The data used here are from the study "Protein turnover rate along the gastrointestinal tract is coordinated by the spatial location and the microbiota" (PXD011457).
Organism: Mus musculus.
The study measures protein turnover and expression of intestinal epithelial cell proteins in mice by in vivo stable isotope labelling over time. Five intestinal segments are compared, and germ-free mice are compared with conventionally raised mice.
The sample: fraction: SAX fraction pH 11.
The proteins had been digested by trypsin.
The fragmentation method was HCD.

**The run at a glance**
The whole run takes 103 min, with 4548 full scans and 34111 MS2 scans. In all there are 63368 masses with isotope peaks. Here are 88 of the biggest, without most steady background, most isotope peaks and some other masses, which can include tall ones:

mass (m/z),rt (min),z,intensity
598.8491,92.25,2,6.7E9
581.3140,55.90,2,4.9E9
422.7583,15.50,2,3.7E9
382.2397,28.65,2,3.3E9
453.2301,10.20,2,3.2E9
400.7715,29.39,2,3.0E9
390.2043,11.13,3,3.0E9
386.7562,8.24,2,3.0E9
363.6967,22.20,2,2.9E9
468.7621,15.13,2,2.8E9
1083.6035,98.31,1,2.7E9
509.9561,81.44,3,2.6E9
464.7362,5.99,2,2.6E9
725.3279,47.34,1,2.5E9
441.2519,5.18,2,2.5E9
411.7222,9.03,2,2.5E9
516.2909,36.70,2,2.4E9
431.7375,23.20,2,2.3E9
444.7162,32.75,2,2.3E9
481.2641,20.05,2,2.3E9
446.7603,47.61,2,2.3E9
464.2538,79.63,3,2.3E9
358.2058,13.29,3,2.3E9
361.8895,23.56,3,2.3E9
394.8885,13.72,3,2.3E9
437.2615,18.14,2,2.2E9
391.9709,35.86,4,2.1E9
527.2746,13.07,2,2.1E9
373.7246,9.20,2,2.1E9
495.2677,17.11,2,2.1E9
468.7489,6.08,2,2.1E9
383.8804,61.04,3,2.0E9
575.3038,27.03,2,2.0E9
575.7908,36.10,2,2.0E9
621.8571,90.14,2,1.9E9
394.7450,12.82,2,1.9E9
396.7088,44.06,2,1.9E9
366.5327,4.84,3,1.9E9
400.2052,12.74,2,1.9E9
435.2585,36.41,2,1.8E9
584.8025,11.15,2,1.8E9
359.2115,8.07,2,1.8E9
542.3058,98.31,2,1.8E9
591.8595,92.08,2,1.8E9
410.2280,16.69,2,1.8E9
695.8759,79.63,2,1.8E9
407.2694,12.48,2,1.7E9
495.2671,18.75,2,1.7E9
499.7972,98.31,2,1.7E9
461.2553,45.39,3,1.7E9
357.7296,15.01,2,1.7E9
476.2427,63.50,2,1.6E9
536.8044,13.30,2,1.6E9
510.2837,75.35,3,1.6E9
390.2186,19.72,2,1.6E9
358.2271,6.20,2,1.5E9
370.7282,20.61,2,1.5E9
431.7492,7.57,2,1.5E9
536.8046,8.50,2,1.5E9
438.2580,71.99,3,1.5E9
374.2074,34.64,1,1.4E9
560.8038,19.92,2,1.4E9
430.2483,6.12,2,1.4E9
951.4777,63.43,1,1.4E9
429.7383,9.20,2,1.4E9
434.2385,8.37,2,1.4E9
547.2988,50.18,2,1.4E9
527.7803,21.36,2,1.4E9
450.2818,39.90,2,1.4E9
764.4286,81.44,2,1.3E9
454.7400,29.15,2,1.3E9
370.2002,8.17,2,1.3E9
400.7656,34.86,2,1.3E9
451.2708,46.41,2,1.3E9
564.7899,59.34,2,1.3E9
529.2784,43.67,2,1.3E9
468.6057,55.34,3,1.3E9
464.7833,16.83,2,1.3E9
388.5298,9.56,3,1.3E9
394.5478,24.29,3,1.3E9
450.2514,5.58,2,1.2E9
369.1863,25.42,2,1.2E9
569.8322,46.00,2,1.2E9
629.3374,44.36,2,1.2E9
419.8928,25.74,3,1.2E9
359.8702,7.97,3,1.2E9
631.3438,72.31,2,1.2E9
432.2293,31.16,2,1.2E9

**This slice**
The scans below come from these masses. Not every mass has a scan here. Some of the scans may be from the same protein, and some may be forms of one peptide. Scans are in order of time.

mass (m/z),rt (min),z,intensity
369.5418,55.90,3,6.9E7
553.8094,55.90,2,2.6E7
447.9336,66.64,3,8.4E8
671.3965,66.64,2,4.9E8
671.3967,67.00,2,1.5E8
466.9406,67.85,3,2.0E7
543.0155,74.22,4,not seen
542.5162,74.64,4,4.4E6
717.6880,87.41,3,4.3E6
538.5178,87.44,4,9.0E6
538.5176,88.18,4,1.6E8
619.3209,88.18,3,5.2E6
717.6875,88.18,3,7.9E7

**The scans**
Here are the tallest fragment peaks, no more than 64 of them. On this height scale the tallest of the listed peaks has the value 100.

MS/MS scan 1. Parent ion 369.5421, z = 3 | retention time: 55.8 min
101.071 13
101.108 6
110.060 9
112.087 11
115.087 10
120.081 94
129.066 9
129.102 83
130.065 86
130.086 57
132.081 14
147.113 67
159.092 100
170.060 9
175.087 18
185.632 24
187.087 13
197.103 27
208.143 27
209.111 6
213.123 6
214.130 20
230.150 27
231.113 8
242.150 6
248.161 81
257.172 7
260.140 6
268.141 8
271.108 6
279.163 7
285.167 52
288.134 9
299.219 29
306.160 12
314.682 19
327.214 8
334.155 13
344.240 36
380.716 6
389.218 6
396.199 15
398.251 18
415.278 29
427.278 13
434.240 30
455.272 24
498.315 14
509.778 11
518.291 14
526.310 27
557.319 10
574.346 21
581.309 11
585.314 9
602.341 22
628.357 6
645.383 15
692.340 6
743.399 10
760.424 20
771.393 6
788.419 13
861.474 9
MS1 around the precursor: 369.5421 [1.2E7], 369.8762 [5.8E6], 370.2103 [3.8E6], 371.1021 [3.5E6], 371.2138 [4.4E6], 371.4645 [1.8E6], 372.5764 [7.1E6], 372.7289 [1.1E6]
Fragment assignments:
  147.113 y(1) +K
  248.161 y(2) +T
  434.240 y(3) +W
  581.309 y(4) +F
  518.291 y(8)²⁺
  129.066 b(2) +AG
  285.167 b(3) +R
  398.251 b(4) +L
  526.310 b(5) +Q
  129.102 y(1)-H2O
  130.086 y(1)-NH3
  230.150 y(2)-H2O
  209.111 y(3)-NH3²⁺
  692.340 y(5)-NH3
  509.778 y(8)-NH3²⁺
  268.141 b(3)-NH3
  101.071 a(2)
  257.172 a(3)
  498.315 a(5)
  214.130 internal-GR
  242.150 internal-LQ
  260.140 internal-WT-CO
  288.134 internal-WT
  306.160 internal-FW-CO
  327.214 internal-GRL
  334.155 internal-FW
  389.218 internal-LQF
  455.272 internal-GRLQ
  101.108 imm K
  112.087 imm R-NH3
  120.081 imm F
  159.092 imm W
Best candidate: AGRLQFWTK (0.99)
Protein: Acylcarnitine hydrolase (Ces2c, Q91WG0)

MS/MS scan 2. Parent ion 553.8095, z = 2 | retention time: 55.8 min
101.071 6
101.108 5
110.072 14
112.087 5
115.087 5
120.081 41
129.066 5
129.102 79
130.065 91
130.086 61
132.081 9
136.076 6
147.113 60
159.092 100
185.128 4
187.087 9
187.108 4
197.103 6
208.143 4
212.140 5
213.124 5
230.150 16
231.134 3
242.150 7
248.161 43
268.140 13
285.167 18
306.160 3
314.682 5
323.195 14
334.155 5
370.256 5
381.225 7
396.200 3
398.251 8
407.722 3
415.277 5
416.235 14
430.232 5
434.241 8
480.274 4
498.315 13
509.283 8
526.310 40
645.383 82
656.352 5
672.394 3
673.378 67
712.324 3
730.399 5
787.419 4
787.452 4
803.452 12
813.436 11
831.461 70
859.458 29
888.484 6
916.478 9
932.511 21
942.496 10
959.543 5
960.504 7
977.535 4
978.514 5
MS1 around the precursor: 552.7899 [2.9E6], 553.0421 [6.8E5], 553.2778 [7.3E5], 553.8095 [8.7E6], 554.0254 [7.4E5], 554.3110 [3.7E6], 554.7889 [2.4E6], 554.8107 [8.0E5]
Same neutral mass as scan 1, in a different charge state and at about the same time. Recurring here: scan 1's b(2), b(3), b(4), b(5), y(1), y(2) and y(3).
Fragment assignments:
  147.113 y(1) +K
  248.161 y(2) +T
  434.241 y(3) +W
  129.066 b(2) +AG
  285.167 b(3) +R
  398.251 b(4) +L
  526.310 b(5) +Q
  673.378 b(6) +F
  859.458 b(7) +W
  430.232 b(7)²⁺
  960.504 b(8) +T
  129.102 y(1)-H2O
  130.086 y(1)-NH3
  230.150 y(2)-H2O
  231.134 y(2)-NH3
  268.140 b(3)-NH3
  381.225 b(4)-NH3
  509.283 b(5)-NH3
  656.352 b(6)-NH3
  942.496 b(8)-H2O
  101.071 a(2)
  370.256 a(4)
  498.315 a(5)
  645.383 a(6)
  831.461 a(7)
  932.511 a(8)
  242.150 internal-LQ
  306.160 internal-FW-CO
  334.155 internal-FW
  101.108 imm K
  112.087 imm R-NH3
  120.081 imm F
  159.092 imm W
Best candidate: AGRLQFWTK (0.99)
Protein: Acylcarnitine hydrolase (Ces2c, Q91WG0)

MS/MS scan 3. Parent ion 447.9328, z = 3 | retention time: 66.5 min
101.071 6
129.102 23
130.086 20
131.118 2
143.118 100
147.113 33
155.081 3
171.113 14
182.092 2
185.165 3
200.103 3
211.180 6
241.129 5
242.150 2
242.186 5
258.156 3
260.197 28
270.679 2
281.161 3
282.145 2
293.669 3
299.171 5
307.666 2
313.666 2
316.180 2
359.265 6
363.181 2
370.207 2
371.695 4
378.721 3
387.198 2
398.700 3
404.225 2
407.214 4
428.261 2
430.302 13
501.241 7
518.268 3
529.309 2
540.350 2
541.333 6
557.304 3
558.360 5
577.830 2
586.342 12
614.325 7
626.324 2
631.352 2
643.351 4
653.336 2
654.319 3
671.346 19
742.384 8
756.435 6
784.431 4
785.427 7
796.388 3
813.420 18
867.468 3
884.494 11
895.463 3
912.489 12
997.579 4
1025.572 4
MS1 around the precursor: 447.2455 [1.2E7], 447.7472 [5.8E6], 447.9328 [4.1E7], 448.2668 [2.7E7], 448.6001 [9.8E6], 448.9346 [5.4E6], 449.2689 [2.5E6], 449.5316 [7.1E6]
Fragment assignments:
  147.113 y(1) +K
  260.197 y(2) +L
  359.265 y(3) +V
  430.302 y(4) +A
  558.360 y(5) +Q
  586.342 y(10)²⁺
  171.113 b(2) +GI
  428.261 b(4) +TR
  557.304 b(5) +E
  671.346 b(6) +N
  784.431 b(7) +L
  912.489 b(8) +Q
  129.102 y(1)-H2O
  130.086 y(1)-NH3
  242.186 y(2)-H2O
  541.333 y(5)-NH3
  577.830 y(10)-NH3²⁺
  653.336 b(6)-H2O
  654.319 b(6)-NH3
  895.463 b(8)-NH3
  143.118 a(2)
  529.309 a(5)
  643.351 a(6)
  756.435 a(7)
  884.494 a(8)
  200.103 internal-QA
  242.150 internal-LQ
  258.156 internal-TR
  299.171 internal-QAV
  387.198 internal-TRE
  501.241 internal-TREN
  101.071 imm Q
Best candidate: GITRENLQAVLK (0.99)
Protein: Acylcarnitine hydrolase (Ces2c, Q91WG0)

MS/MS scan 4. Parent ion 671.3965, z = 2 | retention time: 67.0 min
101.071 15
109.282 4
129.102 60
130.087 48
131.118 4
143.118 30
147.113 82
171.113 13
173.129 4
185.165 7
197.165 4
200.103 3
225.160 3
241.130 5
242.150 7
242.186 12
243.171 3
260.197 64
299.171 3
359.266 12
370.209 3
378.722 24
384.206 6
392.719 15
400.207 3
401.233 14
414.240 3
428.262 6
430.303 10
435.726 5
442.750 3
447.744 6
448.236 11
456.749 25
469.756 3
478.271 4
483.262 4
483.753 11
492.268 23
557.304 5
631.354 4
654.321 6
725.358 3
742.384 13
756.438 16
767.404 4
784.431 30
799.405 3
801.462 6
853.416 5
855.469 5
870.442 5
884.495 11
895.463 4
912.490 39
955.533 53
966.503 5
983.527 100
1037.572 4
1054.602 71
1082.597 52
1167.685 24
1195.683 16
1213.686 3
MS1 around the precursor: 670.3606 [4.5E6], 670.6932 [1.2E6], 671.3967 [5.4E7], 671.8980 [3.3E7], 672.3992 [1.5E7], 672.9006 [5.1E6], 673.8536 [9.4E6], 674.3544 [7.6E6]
Same neutral mass as scan 3, at another charge. Shared peaks include that scan's b(4), b(5), b(7), b(8), y(1), y(2), y(3) and y(4).
Fragment assignments:
  147.113 y(1) +K
  260.197 y(2) +L
  359.266 y(3) +V
  430.303 y(4) +A
  171.113 b(2) +GI
  428.262 b(4) +TR
  557.304 b(5) +E
  784.431 b(7) +NL
  392.719 b(7)²⁺
  912.490 b(8) +Q
  456.749 b(8)²⁺
  983.527 b(9) +A
  492.268 b(9)²⁺
  1082.597 b(10) +V
  1195.683 b(11) +L
  129.102 y(1)-H2O
  130.087 y(1)-NH3
  242.186 y(2)-H2O
  243.171 y(2)-NH3
  654.321 b(6)-NH3
  767.404 b(7)-NH3
  384.206 b(7)-NH3²⁺
  895.463 b(8)-NH3
  447.744 b(8)-H2O²⁺
  448.236 b(8)-NH3²⁺
  966.503 b(9)-NH3
  483.262 b(9)-H2O²⁺
  483.753 b(9)-NH3²⁺
  143.118 a(2)
  756.438 a(7)
  884.495 a(8)
  955.533 a(9)
  1054.602 a(10)
  1167.685 a(11)
  200.103 internal-QA
  242.150 internal-LQ
  299.171 internal-QAV
  101.071 imm Q
Best candidate: GITRENLQAVLK (0.99)
Protein: Acylcarnitine hydrolase (Ces2c, Q91WG0)

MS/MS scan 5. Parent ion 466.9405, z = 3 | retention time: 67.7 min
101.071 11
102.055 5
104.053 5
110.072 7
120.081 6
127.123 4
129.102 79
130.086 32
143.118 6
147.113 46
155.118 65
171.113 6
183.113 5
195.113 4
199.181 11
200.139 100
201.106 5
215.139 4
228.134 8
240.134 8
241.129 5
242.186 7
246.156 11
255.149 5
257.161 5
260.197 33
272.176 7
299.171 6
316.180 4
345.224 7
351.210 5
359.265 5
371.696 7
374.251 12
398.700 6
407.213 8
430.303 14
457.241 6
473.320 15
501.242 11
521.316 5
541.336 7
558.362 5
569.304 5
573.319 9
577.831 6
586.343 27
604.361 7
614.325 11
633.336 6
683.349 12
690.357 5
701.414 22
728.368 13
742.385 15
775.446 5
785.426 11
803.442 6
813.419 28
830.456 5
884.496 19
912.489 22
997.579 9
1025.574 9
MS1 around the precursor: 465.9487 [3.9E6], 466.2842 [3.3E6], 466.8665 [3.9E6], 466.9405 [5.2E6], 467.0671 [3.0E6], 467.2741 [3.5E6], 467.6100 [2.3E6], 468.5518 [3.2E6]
Relative to scan 4, this peptide measures about 57.02 Da heavier. The peaks in common include scan 4's y(1), y(2), y(3) and y(4). Moved by the same mass: scan 4's b(2) to 228.134, b(5) to 614.325.
Fragment assignments:
  147.113 y(1) +K
  260.197 y(2) +L
  359.265 y(3) +V
  430.303 y(4) +A
  558.362 y(5) +Q
  586.343 y(10)²⁺
  228.134 b(2) +(cam)-GI
  614.325 b(5) +TRE
  728.368 b(6) +N
  129.102 y(1)-H2O
  130.086 y(1)-NH3
  242.186 y(2)-H2O
  541.336 y(5)-NH3
  577.831 y(10)-NH3²⁺
  200.139 a(2)
  299.171 internal-QAV
  501.242 internal-TREN
  101.071 imm Q
  102.055 imm E
Best candidate: (cam)-GITRENLQAVLK (0.70)
Protein: Acylcarnitine hydrolase (Ces2c, Q91WG0), if the peptide is right

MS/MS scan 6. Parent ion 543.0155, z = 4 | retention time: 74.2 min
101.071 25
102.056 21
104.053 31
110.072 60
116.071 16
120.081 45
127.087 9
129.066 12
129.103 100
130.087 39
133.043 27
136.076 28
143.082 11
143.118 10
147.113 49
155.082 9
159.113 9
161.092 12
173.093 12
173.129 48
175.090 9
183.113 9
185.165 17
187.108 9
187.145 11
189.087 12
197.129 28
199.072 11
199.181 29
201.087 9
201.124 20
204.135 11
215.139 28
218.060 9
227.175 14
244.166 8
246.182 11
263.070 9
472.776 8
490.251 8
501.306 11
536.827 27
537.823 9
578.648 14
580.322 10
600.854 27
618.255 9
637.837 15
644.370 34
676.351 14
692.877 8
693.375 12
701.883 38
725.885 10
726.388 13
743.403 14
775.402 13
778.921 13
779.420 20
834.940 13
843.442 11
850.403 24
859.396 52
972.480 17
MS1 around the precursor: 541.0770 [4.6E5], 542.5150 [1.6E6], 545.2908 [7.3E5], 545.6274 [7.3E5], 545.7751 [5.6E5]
Fragment assignments:
  147.113 y(1) +K
  204.135 y(2) +G
  501.306 y(8)²⁺
  536.827 y(9)²⁺ +A
  600.854 y(10)²⁺ +Q
  644.370 y(11)²⁺ +S
  701.883 y(12)²⁺ +D
  775.402 y(13)²⁺ +M(ox)
  201.124 b(2) +LS
  618.255 b(6)
  129.103 y(1)-H2O
  130.087 y(1)-NH3
  187.108 y(2)-NH3
  692.877 y(12)-H2O²⁺
  693.375 y(12)-NH3²⁺
  743.403 y(13)-CH4SO²⁺
  183.113 b(2)-H2O
  173.129 a(2)
  101.071 imm Q
  102.056 imm E
  104.053 imm M
  133.043 imm C(cam)
Best candidate: LSGC(cam)EAM(ox)DSQALVRC(cam)LRGK picked at isotope +2 (0.99)
Protein: Acylcarnitine hydrolase (Ces2c, Q91WG0)

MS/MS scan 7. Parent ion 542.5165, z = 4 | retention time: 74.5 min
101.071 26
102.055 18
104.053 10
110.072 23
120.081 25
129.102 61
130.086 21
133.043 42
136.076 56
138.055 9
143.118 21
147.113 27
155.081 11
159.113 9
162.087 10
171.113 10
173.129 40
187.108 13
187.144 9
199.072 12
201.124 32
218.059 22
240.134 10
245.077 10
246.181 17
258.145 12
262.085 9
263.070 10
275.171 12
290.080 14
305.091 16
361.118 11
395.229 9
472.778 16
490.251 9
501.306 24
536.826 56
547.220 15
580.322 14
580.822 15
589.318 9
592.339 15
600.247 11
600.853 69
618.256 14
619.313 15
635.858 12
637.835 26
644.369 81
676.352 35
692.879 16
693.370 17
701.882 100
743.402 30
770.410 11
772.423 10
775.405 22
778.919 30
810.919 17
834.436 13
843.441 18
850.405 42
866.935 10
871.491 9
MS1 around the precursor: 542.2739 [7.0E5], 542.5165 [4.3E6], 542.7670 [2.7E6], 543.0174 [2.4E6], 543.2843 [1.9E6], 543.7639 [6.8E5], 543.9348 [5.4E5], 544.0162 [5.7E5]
Fragment assignments:
  147.113 y(1) +K
  395.229 y(6)²⁺
  501.306 y(8)²⁺ +LV
  536.826 y(9)²⁺ +A
  600.853 y(10)²⁺ +Q
  644.369 y(11)²⁺ +S
  701.882 y(12)²⁺ +D
  775.405 y(13)²⁺ +M(ox)
  810.919 y(14)²⁺ +A
  201.124 b(2) +LS
  258.145 b(3) +G
  547.220 b(5) +C(cam)E
  618.256 b(6) +A
  129.102 y(1)-H2O
  130.086 y(1)-NH3
  187.108 y(2)-NH3
  772.423 y(6)-NH3
  871.491 y(7)-NH3
  592.339 y(10)-NH3²⁺
  635.858 y(11)-NH3²⁺
  692.879 y(12)-H2O²⁺
  693.370 y(12)-NH3²⁺
  743.402 y(13)-CH4SO²⁺
  778.919 y(14)-CH4SO²⁺
  866.935 y(15)-NH3²⁺
  240.134 b(3)-H2O
  600.247 b(6)-H2O
  173.129 a(2)
  218.059 internal-GC(cam)
  262.085 internal-C(cam)E-CO
  263.070 internal-M(ox)D
  290.080 internal-C(cam)E
  305.091 internal-SGC(cam)
  361.118 internal-C(cam)EA
  101.071 imm Q
  102.055 imm E
  104.053 imm M
  133.043 imm C(cam)
Best candidate: LSGC(cam)EAM(ox)DSQALVRC(cam)LRGK (0.99)
Protein: Acylcarnitine hydrolase (Ces2c, Q91WG0)

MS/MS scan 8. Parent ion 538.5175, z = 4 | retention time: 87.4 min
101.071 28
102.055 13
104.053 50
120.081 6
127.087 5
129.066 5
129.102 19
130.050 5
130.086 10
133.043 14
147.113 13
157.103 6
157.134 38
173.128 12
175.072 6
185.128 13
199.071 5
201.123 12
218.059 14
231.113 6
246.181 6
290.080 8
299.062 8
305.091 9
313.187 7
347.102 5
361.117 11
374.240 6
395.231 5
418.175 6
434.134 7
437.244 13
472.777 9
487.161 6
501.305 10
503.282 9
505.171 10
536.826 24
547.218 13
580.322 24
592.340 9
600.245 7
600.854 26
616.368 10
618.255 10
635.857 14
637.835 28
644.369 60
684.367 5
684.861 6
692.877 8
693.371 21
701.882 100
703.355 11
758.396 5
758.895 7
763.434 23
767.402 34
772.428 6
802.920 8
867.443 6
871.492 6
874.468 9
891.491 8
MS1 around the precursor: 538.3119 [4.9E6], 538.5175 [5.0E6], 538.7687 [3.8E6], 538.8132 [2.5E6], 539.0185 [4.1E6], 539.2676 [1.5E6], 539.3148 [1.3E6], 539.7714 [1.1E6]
Relative to scan 7, this peptide measures about 16.00 Da lighter. Shared peaks include that scan's b(6), y(1), y(6)²⁺, y(8)²⁺, y(9)²⁺, y(10)²⁺, y(11)²⁺ and y(12)²⁺. Shifted by that mass, divided by the ion's charge: that scan's y(13)²⁺ to 767.402, y(14)²⁺ to 802.920.
Fragment assignments:
  147.113 y(1) +K
  395.231 y(6)²⁺
  501.305 y(8)²⁺ +LV
  536.826 y(9)²⁺ +A
  600.854 y(10)²⁺ +Q
  644.369 y(11)²⁺ +S
  701.882 y(12)²⁺ +D
  767.402 y(13)²⁺ +M
  802.920 y(14)²⁺ +A
  867.443 y(15)²⁺ +E
  201.123 b(2) +LS
  418.175 b(4) +GC(cam)
  547.218 b(5) +E
  618.255 b(6) +A
  129.102 y(1)-H2O
  130.086 y(1)-NH3
  772.428 y(6)-NH3
  871.492 y(7)-NH3
  592.340 y(10)-NH3²⁺
  635.857 y(11)-NH3²⁺
  692.877 y(12)-H2O²⁺
  693.371 y(12)-NH3²⁺
  758.396 y(13)-H2O²⁺
  758.895 y(13)-NH3²⁺
  600.245 b(6)-H2O
  173.128 a(2)
  218.059 internal-GC(cam)
  290.080 internal-C(cam)E
  305.091 internal-SGC(cam)
  347.102 internal-GC(cam)E
  361.117 internal-C(cam)EA
  434.134 internal-SGC(cam)E
  101.071 imm Q
  102.055 imm E
  104.053 imm M
  133.043 imm C(cam)
Best candidate: LSGC(cam)EAMDSQALVRC(cam)LRGK (0.99)
Protein: Acylcarnitine hydrolase (Ces2c, Q91WG0)
Probable second peptide in the scan: ALQFLEQVK (2+, m/z 538.31): b(2) 185.128, y(2) 246.181, b(3) 313.187, y(3) 374.240, y(4) 503.282, y(5) 616.368, y(6) 763.434, y(7) 891.491

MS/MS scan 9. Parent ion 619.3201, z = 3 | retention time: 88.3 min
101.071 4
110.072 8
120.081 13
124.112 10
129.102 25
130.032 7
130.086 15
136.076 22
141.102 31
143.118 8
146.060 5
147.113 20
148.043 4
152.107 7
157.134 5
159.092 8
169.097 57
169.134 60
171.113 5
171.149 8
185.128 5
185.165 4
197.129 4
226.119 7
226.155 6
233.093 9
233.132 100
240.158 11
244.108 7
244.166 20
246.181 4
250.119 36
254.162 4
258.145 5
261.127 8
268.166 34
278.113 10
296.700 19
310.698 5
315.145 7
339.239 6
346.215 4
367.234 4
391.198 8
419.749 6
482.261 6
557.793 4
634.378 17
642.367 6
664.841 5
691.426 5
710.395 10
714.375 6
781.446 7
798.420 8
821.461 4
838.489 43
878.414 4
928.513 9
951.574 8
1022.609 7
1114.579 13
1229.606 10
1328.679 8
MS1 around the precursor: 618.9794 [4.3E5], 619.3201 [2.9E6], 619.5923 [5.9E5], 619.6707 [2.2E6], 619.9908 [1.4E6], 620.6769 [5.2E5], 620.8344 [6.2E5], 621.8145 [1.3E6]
Fragment assignments:
  147.113 y(1) +K
  244.166 y(2) +P
  634.378 y(5) +PRH
  781.446 y(6) +F
  928.513 y(7) +F
  1114.579 y(9) +GE
  557.793 y(9)²⁺
  1229.606 y(10) +D
  1328.679 y(11) +V
  664.841 y(11)²⁺
  714.375 y(12)²⁺ +V
  798.420 y(14)²⁺ +PA
  261.127 b(2) +M(ox)I
  129.102 y(1)-H2O
  130.086 y(1)-NH3
  226.155 y(2)-H2O
  197.129 b(2)-CH4SO
  233.132 a(2)
  268.166 internal-PAV
  367.234 internal-PAVV
  482.261 internal-PAVVD
  110.072 imm H
  120.081 imm F
Best candidate: M(ox)IPAVVDGEFFPRHPK (0.99)
Protein: Acylcarnitine hydrolase (Ces2c, Q91WG0)

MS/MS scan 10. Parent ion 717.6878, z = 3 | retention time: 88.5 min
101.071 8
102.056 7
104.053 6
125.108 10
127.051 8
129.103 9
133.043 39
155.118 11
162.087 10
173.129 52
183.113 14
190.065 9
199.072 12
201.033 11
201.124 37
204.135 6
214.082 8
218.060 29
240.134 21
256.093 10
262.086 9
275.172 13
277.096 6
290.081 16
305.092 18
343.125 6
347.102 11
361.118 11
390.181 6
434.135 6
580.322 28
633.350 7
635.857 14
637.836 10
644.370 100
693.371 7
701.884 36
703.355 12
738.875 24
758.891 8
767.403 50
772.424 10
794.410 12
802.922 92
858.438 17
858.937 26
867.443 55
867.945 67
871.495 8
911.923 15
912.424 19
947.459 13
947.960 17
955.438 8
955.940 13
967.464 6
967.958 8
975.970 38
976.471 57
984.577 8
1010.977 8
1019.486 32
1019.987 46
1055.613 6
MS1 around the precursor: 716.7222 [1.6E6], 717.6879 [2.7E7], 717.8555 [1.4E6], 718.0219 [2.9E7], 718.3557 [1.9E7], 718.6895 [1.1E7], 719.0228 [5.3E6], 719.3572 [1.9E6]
The same neutral mass as scan 8, at another charge. Shared peaks include that scan's b(2), y(11)²⁺, y(12)²⁺, y(13)²⁺, y(14)²⁺ and y(15)²⁺.
Fragment assignments:
  204.135 y(2) +GK
  633.350 y(5) +C(cam)LR
  644.370 y(11)²⁺
  701.884 y(12)²⁺ +D
  767.403 y(13)²⁺ +M
  802.922 y(14)²⁺ +A
  867.443 y(15)²⁺ +E
  947.459 y(16)²⁺ +C(cam)
  975.970 y(17)²⁺ +G
  1019.486 y(18)²⁺ +S
  201.124 b(2) +LS
  129.103 y(1)-H2O
  772.424 y(6)-NH3
  871.495 y(7)-NH3
  984.577 y(8)-NH3
  1055.613 y(9)-NH3
  635.857 y(11)-NH3²⁺
  693.371 y(12)-NH3²⁺
  758.891 y(13)-NH3²⁺
  794.410 y(14)-NH3²⁺
  858.438 y(15)-H2O²⁺
  858.937 y(15)-NH3²⁺
  967.464 y(17)-NH3²⁺
  1010.977 y(18)-NH3²⁺
  183.113 b(2)-H2O
  240.134 b(3)-H2O
  173.129 a(2)
  190.065 internal-GC(cam)-CO
  218.060 internal-GC(cam)
  262.086 internal-C(cam)E-CO
  290.081 internal-C(cam)E
  305.092 internal-SGC(cam)
  347.102 internal-GC(cam)E
  361.118 internal-C(cam)EA
  434.135 internal-SGC(cam)E
  101.071 imm Q
  102.056 imm E
  104.053 imm M
  133.043 imm C(cam)
  867.945 y(15)²⁺+i
  947.960 y(16)²⁺+i
  967.958 y(17)-NH3²⁺+i
  976.471 y(17)²⁺+i
  1019.987 y(18)²⁺+i
Best candidate: LSGC(cam)EAMDSQALVRC(cam)LRGK (0.99)
Protein: Acylcarnitine hydrolase (Ces2c, Q91WG0)

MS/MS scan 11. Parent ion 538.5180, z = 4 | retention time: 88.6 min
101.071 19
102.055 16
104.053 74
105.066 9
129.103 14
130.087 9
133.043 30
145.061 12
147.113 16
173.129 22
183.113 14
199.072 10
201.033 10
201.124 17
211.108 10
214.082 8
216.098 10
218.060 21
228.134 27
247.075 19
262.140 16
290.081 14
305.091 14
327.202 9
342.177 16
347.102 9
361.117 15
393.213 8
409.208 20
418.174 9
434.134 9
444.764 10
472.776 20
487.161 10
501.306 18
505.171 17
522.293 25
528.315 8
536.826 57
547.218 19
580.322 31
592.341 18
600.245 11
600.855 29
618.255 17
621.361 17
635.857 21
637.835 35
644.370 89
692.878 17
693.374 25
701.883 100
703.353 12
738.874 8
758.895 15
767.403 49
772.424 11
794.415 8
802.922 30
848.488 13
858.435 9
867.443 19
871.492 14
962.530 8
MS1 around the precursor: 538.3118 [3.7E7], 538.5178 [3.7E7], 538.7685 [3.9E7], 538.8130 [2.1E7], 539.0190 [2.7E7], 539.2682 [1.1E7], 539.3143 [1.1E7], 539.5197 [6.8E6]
Same neutral mass as scan 10, in a different charge state and at about the same time. Recurring here: scan 10's b(2), y(11)²⁺, y(12)²⁺, y(13)²⁺, y(14)²⁺ and y(15)²⁺.
Fragment assignments:
  147.113 y(1) +K
  444.764 y(7)²⁺
  501.306 y(8)²⁺ +L
  536.826 y(9)²⁺ +A
  600.855 y(10)²⁺ +Q
  644.370 y(11)²⁺ +S
  701.883 y(12)²⁺ +D
  767.403 y(13)²⁺ +M
  802.922 y(14)²⁺ +A
  867.443 y(15)²⁺ +E
  201.124 b(2) +LS
  418.174 b(4) +GC(cam)
  547.218 b(5) +E
  618.255 b(6) +A
  129.103 y(1)-H2O
  130.087 y(1)-NH3
  772.424 y(6)-NH3
  871.492 y(7)-NH3
  528.315 y(9)-NH3²⁺
  592.341 y(10)-NH3²⁺
  635.857 y(11)-NH3²⁺
  692.878 y(12)-H2O²⁺
  693.374 y(12)-NH3²⁺
  758.895 y(13)-NH3²⁺
  794.415 y(14)-NH3²⁺
  858.435 y(15)-H2O²⁺
  183.113 b(2)-H2O
  600.245 b(6)-H2O
  173.129 a(2)
  145.061 internal-SG
  216.098 internal-SQ
  218.060 internal-GC(cam)
  247.075 internal-MD
  290.081 internal-C(cam)E
  305.091 internal-SGC(cam)
  347.102 internal-GC(cam)E
  361.117 internal-C(cam)EA
  434.134 internal-SGC(cam)E
  101.071 imm Q
  102.055 imm E
  104.053 imm M
  133.043 imm C(cam)
Best candidate: LSGC(cam)EAMDSQALVRC(cam)LRGK (0.99)
Protein: Acylcarnitine hydrolase (Ces2c, Q91WG0)

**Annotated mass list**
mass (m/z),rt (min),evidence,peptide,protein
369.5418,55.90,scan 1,AGRLQFWTK,Ces2c
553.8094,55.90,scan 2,AGRLQFWTK,Ces2c
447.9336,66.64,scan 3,GITRENLQAVLK,Ces2c
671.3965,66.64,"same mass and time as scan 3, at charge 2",GITRENLQAVLK,Ces2c
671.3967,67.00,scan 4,GITRENLQAVLK,Ces2c
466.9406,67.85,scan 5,(cam)-GITRENLQAVLK (uncertain),"Ces2c, if the peptide is right"
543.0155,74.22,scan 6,LSGC(cam)EAM(ox)DSQALVRC(cam)LRGK picked at isotope +2,Ces2c
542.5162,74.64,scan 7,LSGC(cam)EAM(ox)DSQALVRC(cam)LRGK,Ces2c
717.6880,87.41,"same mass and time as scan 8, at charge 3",LSGC(cam)EAMDSQALVRC(cam)LRGK,Ces2c
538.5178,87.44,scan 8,LSGC(cam)EAMDSQALVRC(cam)LRGK,Ces2c
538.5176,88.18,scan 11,LSGC(cam)EAMDSQALVRC(cam)LRGK,Ces2c
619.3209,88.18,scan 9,M(ox)IPAVVDGEFFPRHPK,Ces2c
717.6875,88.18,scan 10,LSGC(cam)EAMDSQALVRC(cam)LRGK,Ces2c

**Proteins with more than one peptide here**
- Scans 1, 2, 3, 4, 6, 7, 8, 9, 10 and 11: 4 peptides of Acylcarnitine hydrolase (Ces2c, Q91WG0). These scans cover residues 279-297, 311-326, 364-375 and 534-542 of its 561 residues. Scan 5 may belong here too.